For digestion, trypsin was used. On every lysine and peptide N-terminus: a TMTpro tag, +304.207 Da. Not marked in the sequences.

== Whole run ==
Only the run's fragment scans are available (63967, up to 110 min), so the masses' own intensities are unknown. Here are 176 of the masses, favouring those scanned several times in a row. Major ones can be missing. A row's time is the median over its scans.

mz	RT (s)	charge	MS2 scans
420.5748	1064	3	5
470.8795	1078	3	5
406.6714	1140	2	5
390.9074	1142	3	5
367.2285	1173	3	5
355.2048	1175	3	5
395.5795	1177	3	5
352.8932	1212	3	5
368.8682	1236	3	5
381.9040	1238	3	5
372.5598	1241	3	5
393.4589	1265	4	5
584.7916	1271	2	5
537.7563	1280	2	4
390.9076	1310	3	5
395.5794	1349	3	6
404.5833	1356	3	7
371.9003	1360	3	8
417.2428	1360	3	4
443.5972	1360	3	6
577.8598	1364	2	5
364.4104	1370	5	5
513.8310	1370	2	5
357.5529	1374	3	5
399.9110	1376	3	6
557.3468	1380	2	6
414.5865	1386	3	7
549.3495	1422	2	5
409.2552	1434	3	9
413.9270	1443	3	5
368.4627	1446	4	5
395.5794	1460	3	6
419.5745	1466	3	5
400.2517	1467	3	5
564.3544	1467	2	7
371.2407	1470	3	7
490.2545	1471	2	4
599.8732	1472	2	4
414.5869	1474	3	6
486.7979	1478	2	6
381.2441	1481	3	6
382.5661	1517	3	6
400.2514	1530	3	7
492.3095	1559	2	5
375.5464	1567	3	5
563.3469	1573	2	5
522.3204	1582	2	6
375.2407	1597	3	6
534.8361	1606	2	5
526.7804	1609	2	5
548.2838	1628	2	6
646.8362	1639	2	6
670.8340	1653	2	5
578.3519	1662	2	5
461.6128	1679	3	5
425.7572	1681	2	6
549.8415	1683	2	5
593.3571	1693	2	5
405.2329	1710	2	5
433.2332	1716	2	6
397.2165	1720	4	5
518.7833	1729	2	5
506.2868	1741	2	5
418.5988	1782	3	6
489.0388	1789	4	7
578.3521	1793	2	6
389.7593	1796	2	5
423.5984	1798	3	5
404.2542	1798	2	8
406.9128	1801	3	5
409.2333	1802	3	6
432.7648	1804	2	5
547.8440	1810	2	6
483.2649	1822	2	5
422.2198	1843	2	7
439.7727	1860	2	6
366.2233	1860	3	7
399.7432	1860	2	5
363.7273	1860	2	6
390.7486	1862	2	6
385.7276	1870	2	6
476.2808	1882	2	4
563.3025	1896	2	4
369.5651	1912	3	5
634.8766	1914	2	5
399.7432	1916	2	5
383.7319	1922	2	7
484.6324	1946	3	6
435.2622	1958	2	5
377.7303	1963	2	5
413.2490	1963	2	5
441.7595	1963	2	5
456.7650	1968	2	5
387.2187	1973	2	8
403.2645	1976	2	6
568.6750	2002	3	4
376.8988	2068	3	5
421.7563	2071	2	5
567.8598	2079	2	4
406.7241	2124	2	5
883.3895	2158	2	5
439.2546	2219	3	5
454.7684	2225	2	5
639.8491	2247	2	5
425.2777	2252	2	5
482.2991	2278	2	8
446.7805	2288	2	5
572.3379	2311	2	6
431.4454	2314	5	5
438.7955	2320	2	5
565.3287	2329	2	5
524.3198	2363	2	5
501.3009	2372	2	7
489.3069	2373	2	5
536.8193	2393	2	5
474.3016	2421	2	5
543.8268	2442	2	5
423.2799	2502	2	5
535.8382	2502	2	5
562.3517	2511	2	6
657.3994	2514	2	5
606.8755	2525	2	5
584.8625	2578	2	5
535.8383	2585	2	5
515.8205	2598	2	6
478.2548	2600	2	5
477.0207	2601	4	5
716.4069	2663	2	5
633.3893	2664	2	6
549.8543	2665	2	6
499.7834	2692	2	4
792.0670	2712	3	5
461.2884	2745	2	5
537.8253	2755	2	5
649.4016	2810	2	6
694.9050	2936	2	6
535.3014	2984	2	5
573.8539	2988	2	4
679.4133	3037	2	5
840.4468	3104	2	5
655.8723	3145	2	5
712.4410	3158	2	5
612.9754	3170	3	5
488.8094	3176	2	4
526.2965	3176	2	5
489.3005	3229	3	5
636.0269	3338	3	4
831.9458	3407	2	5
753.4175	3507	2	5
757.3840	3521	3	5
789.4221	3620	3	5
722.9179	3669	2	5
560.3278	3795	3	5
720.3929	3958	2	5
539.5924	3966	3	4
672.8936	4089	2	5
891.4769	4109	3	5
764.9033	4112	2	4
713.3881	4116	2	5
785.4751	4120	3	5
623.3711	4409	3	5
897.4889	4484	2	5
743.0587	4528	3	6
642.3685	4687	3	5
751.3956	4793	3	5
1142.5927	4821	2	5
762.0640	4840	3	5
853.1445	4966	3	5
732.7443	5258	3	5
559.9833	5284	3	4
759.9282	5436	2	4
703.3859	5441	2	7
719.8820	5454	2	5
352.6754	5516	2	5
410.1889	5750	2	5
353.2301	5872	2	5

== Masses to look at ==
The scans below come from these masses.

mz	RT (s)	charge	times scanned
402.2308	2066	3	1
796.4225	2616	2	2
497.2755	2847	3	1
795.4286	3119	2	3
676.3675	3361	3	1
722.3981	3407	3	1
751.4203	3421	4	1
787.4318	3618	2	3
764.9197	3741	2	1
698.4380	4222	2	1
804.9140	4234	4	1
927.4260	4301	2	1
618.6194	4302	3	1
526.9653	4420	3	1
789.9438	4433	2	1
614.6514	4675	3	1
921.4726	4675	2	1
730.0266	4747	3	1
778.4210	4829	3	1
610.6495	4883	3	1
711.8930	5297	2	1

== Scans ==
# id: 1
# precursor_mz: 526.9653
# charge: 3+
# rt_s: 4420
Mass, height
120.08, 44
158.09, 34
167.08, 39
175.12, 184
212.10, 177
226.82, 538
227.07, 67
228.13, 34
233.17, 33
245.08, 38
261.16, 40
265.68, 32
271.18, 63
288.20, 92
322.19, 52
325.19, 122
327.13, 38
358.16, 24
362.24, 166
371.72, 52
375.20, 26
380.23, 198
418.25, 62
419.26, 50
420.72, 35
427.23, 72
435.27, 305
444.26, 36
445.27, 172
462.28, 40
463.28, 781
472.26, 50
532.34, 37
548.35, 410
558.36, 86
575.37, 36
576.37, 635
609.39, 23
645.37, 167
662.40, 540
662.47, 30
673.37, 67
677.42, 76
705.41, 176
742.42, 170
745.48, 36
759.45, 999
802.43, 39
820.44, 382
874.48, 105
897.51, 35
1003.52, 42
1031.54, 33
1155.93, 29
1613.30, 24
Peptide call: GTLEDPNLFIR
Assignment confidence: confident
Other possibilities: nothing close
Fragment ions:
175.12: y1
288.20: y2
435.27: y3
548.35: y4
662.40: y5
759.45: y6
380.23: y6(2+)
874.48: y7
1003.52: y8
362.24: b1
463.28: b2
576.37: b3
705.41: b4
820.44: b5
1031.54: b7
158.09: y1-NH3
271.18: y2-NH3
418.25: y3-NH3
645.37: y5-NH3
742.42: y6-NH3
371.72: y6-NH3(2+)
445.27: b2-H2O
558.36: b3-H2O
802.43: b5-H2O
677.42: a4
212.10: internal PN
227.07: internal ED-H2O
228.13: internal NL
233.17: internal LF-CO
245.08: internal ED
261.16: internal LF
325.19: internal PNL
327.13: internal DPN
358.16: internal LED
375.20: internal NLF
472.26: internal PNLF
120.08: Imm-F

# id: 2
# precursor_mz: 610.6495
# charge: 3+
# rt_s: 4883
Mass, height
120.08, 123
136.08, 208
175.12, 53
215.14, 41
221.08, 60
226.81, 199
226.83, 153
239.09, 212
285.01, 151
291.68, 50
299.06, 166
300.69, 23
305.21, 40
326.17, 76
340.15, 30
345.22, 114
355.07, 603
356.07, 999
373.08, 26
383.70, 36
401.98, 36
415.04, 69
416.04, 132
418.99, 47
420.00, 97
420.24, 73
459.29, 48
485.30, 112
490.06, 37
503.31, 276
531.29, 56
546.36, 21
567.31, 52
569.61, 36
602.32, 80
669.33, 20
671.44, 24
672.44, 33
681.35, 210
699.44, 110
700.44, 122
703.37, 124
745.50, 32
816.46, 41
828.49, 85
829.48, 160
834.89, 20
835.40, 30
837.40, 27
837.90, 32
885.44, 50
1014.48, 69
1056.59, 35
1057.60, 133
Peptide call: DFNFGEITAADIGR
Assignment confidence: confident
Other possibilities: nothing close
Fragment ions:
175.12: y1
345.22: y3
531.29: y5
602.32: y6
703.37: y7
816.46: y8
420.24: b1
567.31: b2
681.35: b3
885.44: b5
1014.48: b6
120.08: Imm-F
305.21: intact tag

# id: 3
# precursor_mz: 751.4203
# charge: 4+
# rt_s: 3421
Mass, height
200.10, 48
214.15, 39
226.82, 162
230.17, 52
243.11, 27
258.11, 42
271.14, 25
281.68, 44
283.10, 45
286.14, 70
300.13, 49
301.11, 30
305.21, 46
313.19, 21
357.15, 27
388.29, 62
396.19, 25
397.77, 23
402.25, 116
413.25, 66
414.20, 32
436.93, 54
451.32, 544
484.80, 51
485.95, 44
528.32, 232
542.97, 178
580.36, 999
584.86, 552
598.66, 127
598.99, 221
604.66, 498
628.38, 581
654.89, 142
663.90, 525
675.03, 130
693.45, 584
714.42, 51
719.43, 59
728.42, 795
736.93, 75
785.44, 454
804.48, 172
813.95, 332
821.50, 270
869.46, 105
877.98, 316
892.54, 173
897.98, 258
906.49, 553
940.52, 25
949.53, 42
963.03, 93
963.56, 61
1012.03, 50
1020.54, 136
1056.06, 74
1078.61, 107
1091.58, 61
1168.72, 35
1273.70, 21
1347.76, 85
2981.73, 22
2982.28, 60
Peptide call: KGSSSISAENGQGIDAAQLEK
Assignment confidence: confident
Other possibilities: nothing close
Fragment ions:
451.32: y1
580.36: y2
693.45: y3
821.50: y4
892.54: y5
1078.61: y7
397.77: b2(2+)
484.80: b4(2+)
528.32: b5(2+)
1168.72: b6
584.86: b6(2+)
628.38: b7(2+)
663.90: b8(2+)
728.42: b9(2+)
785.44: b10(2+)
813.95: b11(2+)
877.98: b12(2+)
906.49: b13(2+)
963.03: b14(2+)
1020.54: b15(2+)
1056.06: b16(2+)
1091.58: b17(2+)
281.68: y2-H2O(2+)
804.48: y4-NH3
402.25: y4-H2O(2+)
654.89: b8-H2O(2+)
869.46: b12-NH3(2+)
897.98: b13-NH3(2+)
1012.03: b15-NH3(2+)
200.10: internal AQ
243.11: internal GQG
258.11: internal DAA
271.14: internal AAQ
283.10: internal ENG-H2O
286.14: internal GID
300.13: internal NGQ
301.11: internal ENG
313.19: internal AQL
357.15: internal NGQG
414.20: internal QGID
305.21: intact tag

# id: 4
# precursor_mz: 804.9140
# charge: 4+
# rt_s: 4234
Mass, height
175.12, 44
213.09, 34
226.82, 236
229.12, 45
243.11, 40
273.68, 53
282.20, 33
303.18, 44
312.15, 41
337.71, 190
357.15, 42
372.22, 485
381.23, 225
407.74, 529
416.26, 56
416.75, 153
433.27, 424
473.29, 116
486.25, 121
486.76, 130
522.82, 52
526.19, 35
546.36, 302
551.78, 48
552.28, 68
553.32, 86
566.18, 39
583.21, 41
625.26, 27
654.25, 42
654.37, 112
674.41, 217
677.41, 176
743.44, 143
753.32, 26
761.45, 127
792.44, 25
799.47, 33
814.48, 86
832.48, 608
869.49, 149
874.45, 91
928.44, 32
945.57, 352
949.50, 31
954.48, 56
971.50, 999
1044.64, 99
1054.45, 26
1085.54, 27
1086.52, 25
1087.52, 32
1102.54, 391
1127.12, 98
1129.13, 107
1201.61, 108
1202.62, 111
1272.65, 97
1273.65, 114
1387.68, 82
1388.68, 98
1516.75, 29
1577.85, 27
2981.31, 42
Peptide call: QLQSALVETAQNNQDAVMPGYTHLQR
Assignment confidence: confident
Other possibilities: nothing close
Fragment ions:
175.12: y1
303.18: y2
416.26: y3
553.32: y4
654.37: y5
874.45: y7
971.50: y8
486.25: y8(2+)
1102.54: y9
551.78: y9(2+)
1201.61: y10
1272.65: y11
1387.68: y12
433.27: b1
546.36: b2
674.41: b3
761.45: b4
832.48: b5
945.57: b6
1044.64: b7
954.48: y8-NH3
743.44: b4-H2O
814.48: b5-H2O
229.12: internal VE
243.11: internal QN
357.15: internal QNN
486.76: y8(2+) isotope
1202.62: y10 isotope
1273.65: y11 isotope
1388.68: y12 isotope

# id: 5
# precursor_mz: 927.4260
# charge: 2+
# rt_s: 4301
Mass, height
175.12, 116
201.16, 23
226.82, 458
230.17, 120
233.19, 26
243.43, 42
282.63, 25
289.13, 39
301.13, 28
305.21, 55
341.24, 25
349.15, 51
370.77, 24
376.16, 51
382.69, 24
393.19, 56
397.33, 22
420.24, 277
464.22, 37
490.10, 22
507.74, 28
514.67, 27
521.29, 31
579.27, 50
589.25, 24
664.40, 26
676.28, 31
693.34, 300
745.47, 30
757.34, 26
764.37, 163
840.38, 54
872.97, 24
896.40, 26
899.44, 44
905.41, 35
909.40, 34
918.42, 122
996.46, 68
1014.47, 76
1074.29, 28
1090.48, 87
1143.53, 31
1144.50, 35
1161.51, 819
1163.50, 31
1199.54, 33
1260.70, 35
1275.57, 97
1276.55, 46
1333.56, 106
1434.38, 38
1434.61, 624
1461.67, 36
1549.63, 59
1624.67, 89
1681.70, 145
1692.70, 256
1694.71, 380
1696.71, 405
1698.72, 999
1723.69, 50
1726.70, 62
Peptide call: DTGDAYSFNWSMR
Assignment confidence: confident
Other possibilities: nothing close
Fragment ions:
175.12: y1
393.19: y3
579.27: y4
840.38: y6
1090.48: y8
1161.51: y9
1276.55: y10
1333.56: y11
1434.61: y12
420.24: b1
521.29: b2
693.34: b4
764.37: b5
1014.47: b7
1275.57: b9
1461.67: b10
289.13: y2-NH3
376.16: y3-NH3
676.28: y5-NH3
909.40: y7-H2O
1144.50: y9-NH3
996.46: b7-H2O
1143.53: b8-H2O
918.42: precursor-H2O(2+)
301.13: internal NW
349.15: internal SFN
305.21: intact tag

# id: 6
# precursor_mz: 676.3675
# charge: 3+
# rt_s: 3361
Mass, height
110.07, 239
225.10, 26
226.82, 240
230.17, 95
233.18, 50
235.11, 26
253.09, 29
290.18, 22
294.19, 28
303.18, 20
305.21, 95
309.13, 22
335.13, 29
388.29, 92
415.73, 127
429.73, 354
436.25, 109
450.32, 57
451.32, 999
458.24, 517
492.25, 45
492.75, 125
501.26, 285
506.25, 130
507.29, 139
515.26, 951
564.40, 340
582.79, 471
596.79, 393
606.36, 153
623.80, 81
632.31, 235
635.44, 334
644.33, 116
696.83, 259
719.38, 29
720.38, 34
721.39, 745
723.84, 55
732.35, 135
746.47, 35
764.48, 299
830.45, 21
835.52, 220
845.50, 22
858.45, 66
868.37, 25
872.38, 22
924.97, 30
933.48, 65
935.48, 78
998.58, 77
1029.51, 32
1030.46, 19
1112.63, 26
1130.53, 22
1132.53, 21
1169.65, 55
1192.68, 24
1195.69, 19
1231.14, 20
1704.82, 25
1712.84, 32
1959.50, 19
Peptide call: MAVDHGNYAEAIK
Assignment confidence: confident
Other possibilities: nothing close
Fragment ions:
451.32: y1
564.40: y2
635.44: y3
764.48: y4
835.52: y5
998.58: y6
1112.63: y7
1169.65: y8
436.25: b1
507.29: b2
606.36: b3
721.39: b4
858.45: b5
429.73: b5(2+)
458.24: b6(2+)
1029.51: b7
515.26: b7(2+)
596.79: b8(2+)
632.31: b9(2+)
696.83: b10(2+)
732.35: b11(2+)
746.47: y4-H2O
506.25: b7-H2O(2+)
623.80: b9-NH3(2+)
723.84: b11-NH3(2+)
830.45: a5
225.10: internal DH-CO
235.11: internal YA
253.09: internal DH
309.13: internal HGN
335.13: internal GNY
110.07: Imm-H
305.21: intact tag

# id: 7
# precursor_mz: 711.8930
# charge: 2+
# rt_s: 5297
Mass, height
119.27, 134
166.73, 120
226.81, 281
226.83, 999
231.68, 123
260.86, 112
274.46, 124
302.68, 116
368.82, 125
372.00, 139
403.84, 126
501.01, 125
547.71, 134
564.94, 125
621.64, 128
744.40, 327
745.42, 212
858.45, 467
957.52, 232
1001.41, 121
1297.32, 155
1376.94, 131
Peptide call: unidentified

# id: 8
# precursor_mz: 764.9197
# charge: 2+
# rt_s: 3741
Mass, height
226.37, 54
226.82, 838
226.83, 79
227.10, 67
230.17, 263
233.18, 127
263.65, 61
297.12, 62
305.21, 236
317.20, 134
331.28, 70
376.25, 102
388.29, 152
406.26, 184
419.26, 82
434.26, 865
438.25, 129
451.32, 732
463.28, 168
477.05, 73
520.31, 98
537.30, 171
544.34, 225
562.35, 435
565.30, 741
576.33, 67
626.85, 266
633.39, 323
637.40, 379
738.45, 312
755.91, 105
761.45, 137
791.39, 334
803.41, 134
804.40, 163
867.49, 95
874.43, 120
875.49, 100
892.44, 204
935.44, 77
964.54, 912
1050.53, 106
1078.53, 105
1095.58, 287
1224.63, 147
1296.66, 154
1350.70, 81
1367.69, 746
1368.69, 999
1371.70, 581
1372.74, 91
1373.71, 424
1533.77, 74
Peptide call: EMPETWK
Assignment confidence: confident
Other possibilities: nothing close
Fragment ions:
451.32: y1
637.40: y2
738.45: y3
867.49: y4
964.54: y5
1095.58: y6
434.26: b1
565.30: b2
791.39: b4
892.44: b5
874.43: b5-H2O
406.26: a1
537.30: a2
755.91: precursor-H2O(2+)
227.10: internal PE
305.21: intact tag

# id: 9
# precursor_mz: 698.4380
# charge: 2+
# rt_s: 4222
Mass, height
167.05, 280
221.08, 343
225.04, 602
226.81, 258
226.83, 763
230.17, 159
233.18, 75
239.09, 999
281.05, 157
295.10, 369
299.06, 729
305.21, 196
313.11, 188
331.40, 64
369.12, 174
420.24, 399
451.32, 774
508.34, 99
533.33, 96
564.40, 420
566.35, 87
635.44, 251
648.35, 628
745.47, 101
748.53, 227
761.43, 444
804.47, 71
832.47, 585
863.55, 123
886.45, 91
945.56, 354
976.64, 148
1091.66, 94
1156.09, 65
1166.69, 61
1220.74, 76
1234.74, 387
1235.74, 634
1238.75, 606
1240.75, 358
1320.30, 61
Peptide call: DIDIALK
Assignment confidence: tentative
Other possibilities: DIDLAIK - doubtful
Fragment ions (first sequence):
451.32: y1
564.40: y2
635.44: y3
748.53: y4
863.55: y5
976.64: y6
420.24: b1
533.33: b2
648.35: b3
761.43: b4
832.47: b5
945.56: b6
305.21: intact tag

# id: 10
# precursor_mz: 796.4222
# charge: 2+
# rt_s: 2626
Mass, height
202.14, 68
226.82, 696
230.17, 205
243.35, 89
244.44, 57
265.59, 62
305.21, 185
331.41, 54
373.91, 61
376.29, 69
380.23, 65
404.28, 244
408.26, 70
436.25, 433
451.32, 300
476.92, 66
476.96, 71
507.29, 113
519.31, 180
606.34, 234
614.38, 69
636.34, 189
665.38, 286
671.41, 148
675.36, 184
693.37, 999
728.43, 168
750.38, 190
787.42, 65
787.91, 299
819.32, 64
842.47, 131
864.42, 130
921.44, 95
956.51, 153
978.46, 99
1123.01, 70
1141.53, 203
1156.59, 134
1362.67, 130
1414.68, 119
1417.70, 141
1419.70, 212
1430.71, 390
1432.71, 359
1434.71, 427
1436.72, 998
Peptide call: MAENNGGYK
Assignment confidence: confident
Other possibilities: nothing close
Fragment ions:
451.32: y1
614.38: y2
671.41: y3
728.43: y4
842.47: y5
956.51: y6
1156.59: y8
436.25: b1
507.29: b2
636.34: b3
750.38: b4
864.42: b5
921.44: b6
978.46: b7
1141.53: b8
408.26: a1
787.42: precursor-H2O(2+)
787.91: precursor-NH3(2+)
305.21: intact tag

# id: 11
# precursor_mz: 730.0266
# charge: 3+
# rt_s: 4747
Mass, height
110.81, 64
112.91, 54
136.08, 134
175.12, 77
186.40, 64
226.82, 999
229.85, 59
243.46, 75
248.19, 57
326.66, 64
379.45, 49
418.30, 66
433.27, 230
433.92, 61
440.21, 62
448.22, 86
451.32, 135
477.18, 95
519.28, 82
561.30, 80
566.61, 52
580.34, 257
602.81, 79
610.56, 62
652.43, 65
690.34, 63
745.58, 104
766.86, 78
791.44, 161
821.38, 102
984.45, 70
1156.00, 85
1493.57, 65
Peptide call: QFPNIDNAYMELGTN[Deamidated]R
Assignment confidence: fairly confident
Other possibilities: nothing close
Fragment ions:
175.12: y1
448.22: y4
561.30: y5
690.34: y6
821.38: y7
984.45: y8
433.27: b1
580.34: b2
791.44: b4
440.21: internal PNID
136.08: Imm-Y

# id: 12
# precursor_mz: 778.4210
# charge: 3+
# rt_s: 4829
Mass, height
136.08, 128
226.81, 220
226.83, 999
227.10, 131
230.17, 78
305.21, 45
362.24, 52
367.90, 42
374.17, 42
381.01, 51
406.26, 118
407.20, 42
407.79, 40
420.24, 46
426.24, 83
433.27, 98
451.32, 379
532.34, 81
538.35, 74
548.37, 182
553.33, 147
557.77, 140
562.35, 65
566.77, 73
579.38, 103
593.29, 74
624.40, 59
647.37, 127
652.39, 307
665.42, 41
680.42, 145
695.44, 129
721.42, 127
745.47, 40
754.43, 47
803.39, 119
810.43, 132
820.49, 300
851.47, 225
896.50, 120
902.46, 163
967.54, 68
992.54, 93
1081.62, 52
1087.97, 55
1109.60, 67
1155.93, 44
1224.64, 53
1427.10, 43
Peptide call: GAVN[Deamidated]YLSVPEFPTDSK
Assignment confidence: confident
Other possibilities: nothing close
Fragment ions:
451.32: y1
538.35: y2
754.43: y4
851.47: y5
426.24: y5(2+)
1224.64: y8
362.24: b1
433.27: b2
532.34: b3
647.37: b4
810.43: b5
1109.60: b8
992.54: b7-H2O
1081.62: a8
374.17: internal PEF
136.08: Imm-Y
305.21: intact tag

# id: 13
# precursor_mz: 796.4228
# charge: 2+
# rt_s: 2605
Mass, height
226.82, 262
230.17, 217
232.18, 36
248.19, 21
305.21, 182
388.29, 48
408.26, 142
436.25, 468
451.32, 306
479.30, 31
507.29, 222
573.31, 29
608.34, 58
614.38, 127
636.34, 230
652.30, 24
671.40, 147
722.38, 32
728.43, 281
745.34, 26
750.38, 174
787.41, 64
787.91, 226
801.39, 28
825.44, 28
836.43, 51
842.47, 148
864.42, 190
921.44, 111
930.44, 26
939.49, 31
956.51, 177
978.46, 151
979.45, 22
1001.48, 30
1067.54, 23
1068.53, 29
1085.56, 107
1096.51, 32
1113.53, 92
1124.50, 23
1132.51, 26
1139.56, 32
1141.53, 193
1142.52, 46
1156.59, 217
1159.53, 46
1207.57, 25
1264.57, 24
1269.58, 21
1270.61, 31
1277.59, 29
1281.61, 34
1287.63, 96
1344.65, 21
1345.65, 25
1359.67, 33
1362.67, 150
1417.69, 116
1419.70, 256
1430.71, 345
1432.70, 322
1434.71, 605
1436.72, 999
The same precursor as scan 10 and at about the same time. Recurring here: that scan's b8, y1, y2, y3, y4, y5, y6 and y8.
Peptide call: MAENNGGYK
Assignment confidence: confident
Other possibilities: nothing close
Fragment ions:
451.32: y1
614.38: y2
671.40: y3
728.43: y4
842.47: y5
956.51: y6
1085.56: y7
1156.59: y8
436.25: b1
507.29: b2
636.34: b3
750.38: b4
864.42: b5
921.44: b6
978.46: b7
1141.53: b8
825.44: y5-NH3
939.49: y6-NH3
1067.54: y7-H2O
1068.53: y7-NH3
1139.56: y8-NH3
1124.50: b8-NH3
408.26: a1
479.30: a2
608.34: a3
722.38: a4
836.43: a5
1113.53: a8
787.41: precursor-H2O(2+)
787.91: precursor-NH3(2+)
305.21: intact tag

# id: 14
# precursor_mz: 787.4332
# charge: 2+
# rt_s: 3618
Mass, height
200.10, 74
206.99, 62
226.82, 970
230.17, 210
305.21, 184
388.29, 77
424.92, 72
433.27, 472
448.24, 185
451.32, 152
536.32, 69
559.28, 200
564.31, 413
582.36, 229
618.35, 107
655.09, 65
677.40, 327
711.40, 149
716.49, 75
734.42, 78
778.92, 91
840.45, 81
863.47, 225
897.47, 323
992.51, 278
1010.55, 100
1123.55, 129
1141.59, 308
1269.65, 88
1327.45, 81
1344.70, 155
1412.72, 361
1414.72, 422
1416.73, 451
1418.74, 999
Peptide call: QMLGEEMK
Assignment confidence: confident
Other possibilities: nothing close
Fragment ions:
451.32: y1
582.36: y2
711.40: y3
840.45: y4
897.47: y5
1010.55: y6
1141.59: y7
433.27: b1
564.31: b2
677.40: b3
734.42: b4
863.47: b5
992.51: b6
1123.55: b7
536.32: a2
778.92: precursor-NH3(2+)
305.21: intact tag

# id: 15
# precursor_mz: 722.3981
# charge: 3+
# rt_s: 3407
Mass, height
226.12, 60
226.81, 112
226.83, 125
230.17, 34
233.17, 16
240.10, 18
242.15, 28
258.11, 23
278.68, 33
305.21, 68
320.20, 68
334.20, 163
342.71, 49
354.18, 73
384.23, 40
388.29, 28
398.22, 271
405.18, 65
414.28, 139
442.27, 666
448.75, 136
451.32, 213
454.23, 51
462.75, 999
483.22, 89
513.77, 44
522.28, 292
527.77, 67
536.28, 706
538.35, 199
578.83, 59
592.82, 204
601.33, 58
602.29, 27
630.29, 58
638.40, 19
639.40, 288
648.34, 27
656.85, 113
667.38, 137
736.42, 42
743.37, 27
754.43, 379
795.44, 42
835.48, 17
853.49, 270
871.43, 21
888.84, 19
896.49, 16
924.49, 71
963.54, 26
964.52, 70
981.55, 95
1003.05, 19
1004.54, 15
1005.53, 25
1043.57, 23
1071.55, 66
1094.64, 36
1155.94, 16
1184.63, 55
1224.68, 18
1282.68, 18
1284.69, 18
Peptide call: HPQQEFLQVDTSK
Assignment confidence: confident
Other possibilities: nothing close
Fragment ions:
451.32: y1
538.35: y2
639.40: y3
754.43: y4
853.49: y5
981.55: y6
1094.64: y7
442.27: b1
667.38: b3
334.20: b3(2+)
795.44: b4
398.22: b4(2+)
924.49: b5
462.75: b5(2+)
1071.55: b6
536.28: b6(2+)
1184.63: b7
592.82: b7(2+)
656.85: b8(2+)
736.42: y4-H2O
835.48: y5-H2O
963.54: y6-H2O
964.52: y6-NH3
1224.68: y8-NH3
454.23: b5-NH3(2+)
527.77: b6-NH3(2+)
648.34: b8-NH3(2+)
414.28: a1
896.49: a5
1043.57: a6
226.12: internal PQ
240.10: internal QE-H2O
242.15: internal LQ
258.11: internal QE
354.18: internal PQQ
405.18: internal QEF
483.22: internal PQQE
630.29: internal PQQEF
743.37: internal PQQEFL
305.21: intact tag

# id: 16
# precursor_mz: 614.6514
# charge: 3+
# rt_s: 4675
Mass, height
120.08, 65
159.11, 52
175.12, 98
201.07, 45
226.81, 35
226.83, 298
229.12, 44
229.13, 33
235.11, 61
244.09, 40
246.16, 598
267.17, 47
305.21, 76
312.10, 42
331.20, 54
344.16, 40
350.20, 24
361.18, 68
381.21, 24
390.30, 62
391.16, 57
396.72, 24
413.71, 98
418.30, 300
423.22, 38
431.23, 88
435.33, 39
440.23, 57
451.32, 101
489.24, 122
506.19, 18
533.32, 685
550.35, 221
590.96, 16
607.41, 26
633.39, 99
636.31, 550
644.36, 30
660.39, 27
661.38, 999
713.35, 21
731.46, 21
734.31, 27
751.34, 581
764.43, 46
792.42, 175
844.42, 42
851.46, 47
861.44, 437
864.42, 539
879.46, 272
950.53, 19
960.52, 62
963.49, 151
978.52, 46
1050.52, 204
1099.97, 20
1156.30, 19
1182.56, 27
Peptide call: LDQMSVIDFQDAR
Assignment confidence: confident
Other possibilities: nothing close
Fragment ions:
175.12: y1
246.16: y2
361.18: y3
489.24: y4
636.31: y5
751.34: y6
864.42: y7
963.49: y8
1050.52: y9
418.30: b1
533.32: b2
661.38: b3
792.42: b4
879.46: b5
978.52: b6
229.13: y2-NH3
344.16: y3-NH3
734.31: y6-NH3
644.36: b3-NH3
861.44: b5-H2O
960.52: b6-H2O
390.30: a1
633.39: a3
764.43: a4
851.46: a5
950.53: a6
229.12: internal ID
244.09: internal DQ
391.16: internal DFQ
506.19: internal DFQD
120.08: Imm-F
305.21: intact tag

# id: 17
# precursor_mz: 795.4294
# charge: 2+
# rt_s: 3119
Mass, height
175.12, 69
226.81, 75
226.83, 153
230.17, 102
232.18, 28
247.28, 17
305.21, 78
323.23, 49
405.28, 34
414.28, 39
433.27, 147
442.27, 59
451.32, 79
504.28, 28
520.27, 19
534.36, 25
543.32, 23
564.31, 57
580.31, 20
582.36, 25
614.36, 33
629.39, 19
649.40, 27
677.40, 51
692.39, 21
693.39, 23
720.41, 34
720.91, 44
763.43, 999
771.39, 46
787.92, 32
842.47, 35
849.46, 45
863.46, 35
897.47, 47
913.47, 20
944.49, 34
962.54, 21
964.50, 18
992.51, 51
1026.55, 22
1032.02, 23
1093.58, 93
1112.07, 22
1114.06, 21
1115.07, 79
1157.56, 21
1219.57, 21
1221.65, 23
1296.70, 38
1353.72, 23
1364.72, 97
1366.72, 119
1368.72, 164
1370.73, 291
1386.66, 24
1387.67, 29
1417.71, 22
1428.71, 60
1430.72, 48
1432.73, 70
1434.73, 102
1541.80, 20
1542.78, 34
Compared with scan 14, this peptide measures about 15.99 Da heavier. Recurring here: scan 14's b1, b2, b3, b5, b6 and y1. Moved by the same mass: that scan's y5 to 913.47, y6 to 1026.55.
Peptide call: QMLGEEM[Oxidation]K
Assignment confidence: fairly confident
Other possibilities: nothing close
Fragment ions:
451.32: y1
913.47: y5
1026.55: y6
433.27: b1
564.31: b2
677.40: b3
863.46: b5
992.51: b6
534.36: y2-CH4SO
849.46: y5-CH4SO
962.54: y6-CH4SO
1093.58: y7-CH4SO
405.28: a1
649.40: a3
964.50: a6
763.43: precursor-CH4SO(2+)
305.21: intact tag

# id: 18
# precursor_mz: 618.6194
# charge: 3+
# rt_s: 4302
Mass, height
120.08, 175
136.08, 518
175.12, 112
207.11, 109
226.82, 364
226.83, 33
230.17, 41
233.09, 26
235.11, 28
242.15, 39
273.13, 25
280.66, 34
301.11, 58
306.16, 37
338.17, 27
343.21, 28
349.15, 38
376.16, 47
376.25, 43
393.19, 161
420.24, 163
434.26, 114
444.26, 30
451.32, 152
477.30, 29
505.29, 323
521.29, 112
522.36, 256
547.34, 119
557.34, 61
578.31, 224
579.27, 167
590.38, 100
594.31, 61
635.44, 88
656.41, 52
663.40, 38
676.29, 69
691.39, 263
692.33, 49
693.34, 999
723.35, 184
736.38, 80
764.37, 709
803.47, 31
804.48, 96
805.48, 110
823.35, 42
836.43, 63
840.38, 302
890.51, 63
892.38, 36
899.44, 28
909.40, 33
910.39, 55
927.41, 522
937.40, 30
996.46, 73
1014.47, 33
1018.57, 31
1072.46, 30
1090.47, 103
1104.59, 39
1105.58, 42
Same neutral mass as scan 5, in a different charge state and at about the same time. Recurring here: scan 5's b4, b5, b7, y1, y3, y4, y6 and y8.
Peptide call: DTGDAYSFNWSMR
Assignment confidence: confident
Other possibilities: nothing close
Fragment ions:
175.12: y1
306.16: y2
393.19: y3
579.27: y4
840.38: y6
927.41: y7
1090.47: y8
420.24: b1
521.29: b2
578.31: b3
693.34: b4
764.37: b5
1014.47: b7
376.16: y3-NH3
676.29: y5-NH3
823.35: y6-NH3
909.40: y7-H2O
910.39: y7-NH3
1072.46: y8-H2O
996.46: b7-H2O
736.38: a5
207.11: internal AY-CO
235.11: internal AY
349.15: internal SFN
120.08: Imm-F
136.08: Imm-Y
Probably mixed in: ESGIIQGDLIAK, 3+, precursor 618.04. Ions: y1 451.32, y2 522.36, y3 635.44, b4 691.39, b5 804.48, b8 1104.59

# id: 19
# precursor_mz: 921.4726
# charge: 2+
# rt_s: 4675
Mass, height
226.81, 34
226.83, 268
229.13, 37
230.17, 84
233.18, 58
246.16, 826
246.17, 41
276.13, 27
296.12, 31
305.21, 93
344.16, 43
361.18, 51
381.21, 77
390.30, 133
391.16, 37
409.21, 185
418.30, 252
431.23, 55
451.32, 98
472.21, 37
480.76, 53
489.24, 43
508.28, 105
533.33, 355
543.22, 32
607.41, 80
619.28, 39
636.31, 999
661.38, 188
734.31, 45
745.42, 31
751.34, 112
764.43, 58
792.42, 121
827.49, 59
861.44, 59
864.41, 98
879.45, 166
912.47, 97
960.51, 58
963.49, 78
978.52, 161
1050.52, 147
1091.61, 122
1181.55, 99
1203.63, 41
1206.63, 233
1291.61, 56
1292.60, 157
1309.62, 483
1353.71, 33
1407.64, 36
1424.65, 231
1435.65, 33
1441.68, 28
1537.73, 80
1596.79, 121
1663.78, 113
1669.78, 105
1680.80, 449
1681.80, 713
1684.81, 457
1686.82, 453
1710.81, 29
Same neutral mass as scan 16, in a different charge state and at about the same time. Shared peaks include that scan's y2, y3, y4, y5, y6, y7, y8 and y9.
Peptide call: LDQMSVIDFQDAR
Assignment confidence: confident
Other possibilities: nothing close
Fragment ions:
246.16: y2
361.18: y3
489.24: y4
636.31: y5
751.34: y6
864.41: y7
963.49: y8
1050.52: y9
1181.55: y10
1309.62: y11
1424.65: y12
418.30: b1
533.33: b2
661.38: b3
792.42: b4
879.45: b5
978.52: b6
1091.61: b7
1206.63: b8
1353.71: b9
1596.79: b11
229.13: y2-NH3
344.16: y3-NH3
472.21: y4-NH3
619.28: y5-NH3
734.31: y6-NH3
1291.61: y11-H2O
1292.60: y11-NH3
1407.64: y12-NH3
861.44: b5-H2O
960.51: b6-H2O
390.30: a1
764.43: a4
912.47: precursor-H2O(2+)
276.13: internal FQ
391.16: internal DFQ
305.21: intact tag

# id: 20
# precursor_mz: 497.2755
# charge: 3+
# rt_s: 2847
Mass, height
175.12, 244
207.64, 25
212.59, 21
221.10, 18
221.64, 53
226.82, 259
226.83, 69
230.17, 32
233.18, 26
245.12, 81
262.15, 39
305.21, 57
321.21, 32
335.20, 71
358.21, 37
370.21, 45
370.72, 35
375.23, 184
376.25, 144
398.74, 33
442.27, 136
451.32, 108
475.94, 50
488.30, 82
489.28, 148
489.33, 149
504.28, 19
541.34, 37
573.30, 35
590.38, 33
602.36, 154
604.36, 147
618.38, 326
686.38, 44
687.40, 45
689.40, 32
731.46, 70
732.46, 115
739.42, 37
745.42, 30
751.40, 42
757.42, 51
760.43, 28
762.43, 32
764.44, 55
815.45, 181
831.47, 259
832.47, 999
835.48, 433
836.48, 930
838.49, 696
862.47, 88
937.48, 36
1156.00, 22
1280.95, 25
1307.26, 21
Peptide call: AIDM[Oxidation]HISNLR
Assignment confidence: fairly confident
Other possibilities: AIDM[Oxidation]HINSLR - doubtful
Fragment ions (first sequence):
175.12: y1
489.28: y4
602.36: y5
739.42: y6
370.21: y6(2+)
376.25: b1
489.33: b2
604.36: b3
751.40: b4
937.48: y8-CH4SO
687.40: b4-CH4SO
475.94: precursor-CH4SO(3+)
305.21: intact tag

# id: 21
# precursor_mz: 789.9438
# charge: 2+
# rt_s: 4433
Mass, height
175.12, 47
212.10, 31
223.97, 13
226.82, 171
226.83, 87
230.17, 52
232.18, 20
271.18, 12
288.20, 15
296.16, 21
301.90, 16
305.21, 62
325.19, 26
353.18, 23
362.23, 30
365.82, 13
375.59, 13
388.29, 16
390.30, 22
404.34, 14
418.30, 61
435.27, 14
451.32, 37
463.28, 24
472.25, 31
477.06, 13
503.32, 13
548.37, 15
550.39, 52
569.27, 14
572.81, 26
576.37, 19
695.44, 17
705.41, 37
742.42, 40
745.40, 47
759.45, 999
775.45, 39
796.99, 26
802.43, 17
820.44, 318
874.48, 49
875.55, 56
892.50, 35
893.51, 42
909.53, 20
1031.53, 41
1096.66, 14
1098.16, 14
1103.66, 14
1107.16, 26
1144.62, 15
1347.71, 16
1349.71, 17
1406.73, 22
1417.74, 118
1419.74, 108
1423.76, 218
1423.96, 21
Same neutral mass as scan 1, at another charge and at about the same time. The peaks in common include scan 1's b5, b7, y1, y2, y3, y4, y6 and y7.
Peptide call: GTLEDPNLFIR
Assignment confidence: confident
Other possibilities: nothing close
Fragment ions:
175.12: y1
288.20: y2
435.27: y3
548.37: y4
759.45: y6
874.48: y7
362.23: b1
463.28: b2
576.37: b3
705.41: b4
820.44: b5
1031.53: b7
1144.62: b8
271.18: y2-NH3
742.42: y6-NH3
802.43: b5-H2O
212.10: internal PN
325.19: internal PNL
472.25: internal PNLF
305.21: intact tag

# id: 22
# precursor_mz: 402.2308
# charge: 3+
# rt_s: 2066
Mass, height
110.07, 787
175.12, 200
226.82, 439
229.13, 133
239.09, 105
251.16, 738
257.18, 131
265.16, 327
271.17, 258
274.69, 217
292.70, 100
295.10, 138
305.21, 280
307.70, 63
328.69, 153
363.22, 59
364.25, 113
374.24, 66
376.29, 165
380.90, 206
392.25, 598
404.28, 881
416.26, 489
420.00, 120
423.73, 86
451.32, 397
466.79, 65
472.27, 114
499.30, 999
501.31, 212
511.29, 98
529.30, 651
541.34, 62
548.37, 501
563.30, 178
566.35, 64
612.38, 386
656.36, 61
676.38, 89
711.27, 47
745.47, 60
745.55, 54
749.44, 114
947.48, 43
Peptide call: SHLM[Oxidation]GIAR
Assignment confidence: confident
Other possibilities: nothing close
Fragment ions:
175.12: y1
416.26: y4
563.30: y5
676.38: y6
392.25: b1
529.30: b2
265.16: b2(2+)
423.73: b5(2+)
229.13: y2-NH3
499.30: y5-CH4SO
612.38: y6-CH4SO
749.44: y7-CH4SO
511.29: b2-H2O
364.25: a1
501.31: a2
380.90: precursor-CH4SO(3+)
110.07: Imm-H
305.21: intact tag

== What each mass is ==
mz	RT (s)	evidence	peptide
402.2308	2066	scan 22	SHLM[Oxidation]GIAR
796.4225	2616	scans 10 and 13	MAENNGGYK
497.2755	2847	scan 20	AIDM[Oxidation]HISNLR
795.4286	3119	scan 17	QMLGEEM[Oxidation]K
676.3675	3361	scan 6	MAVDHGNYAEAIK
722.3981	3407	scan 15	HPQQEFLQVDTSK
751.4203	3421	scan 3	KGSSSISAENGQGIDAAQLEK
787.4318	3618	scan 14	QMLGEEMK
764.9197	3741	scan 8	EMPETWK
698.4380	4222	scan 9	DIDIALK (I or L uncertain)
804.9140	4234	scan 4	QLQSALVETAQNNQDAVMPGYTHLQR
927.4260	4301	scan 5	DTGDAYSFNWSMR
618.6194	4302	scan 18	DTGDAYSFNWSMR
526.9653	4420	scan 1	GTLEDPNLFIR
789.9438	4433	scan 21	GTLEDPNLFIR
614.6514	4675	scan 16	LDQMSVIDFQDAR
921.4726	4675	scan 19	LDQMSVIDFQDAR
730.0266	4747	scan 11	QFPNIDNAYMELGTN[Deamidated]R
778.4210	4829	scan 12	GAVN[Deamidated]YLSVPEFPTDSK
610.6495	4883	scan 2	DFNFGEITAADIGR
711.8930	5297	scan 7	unassigned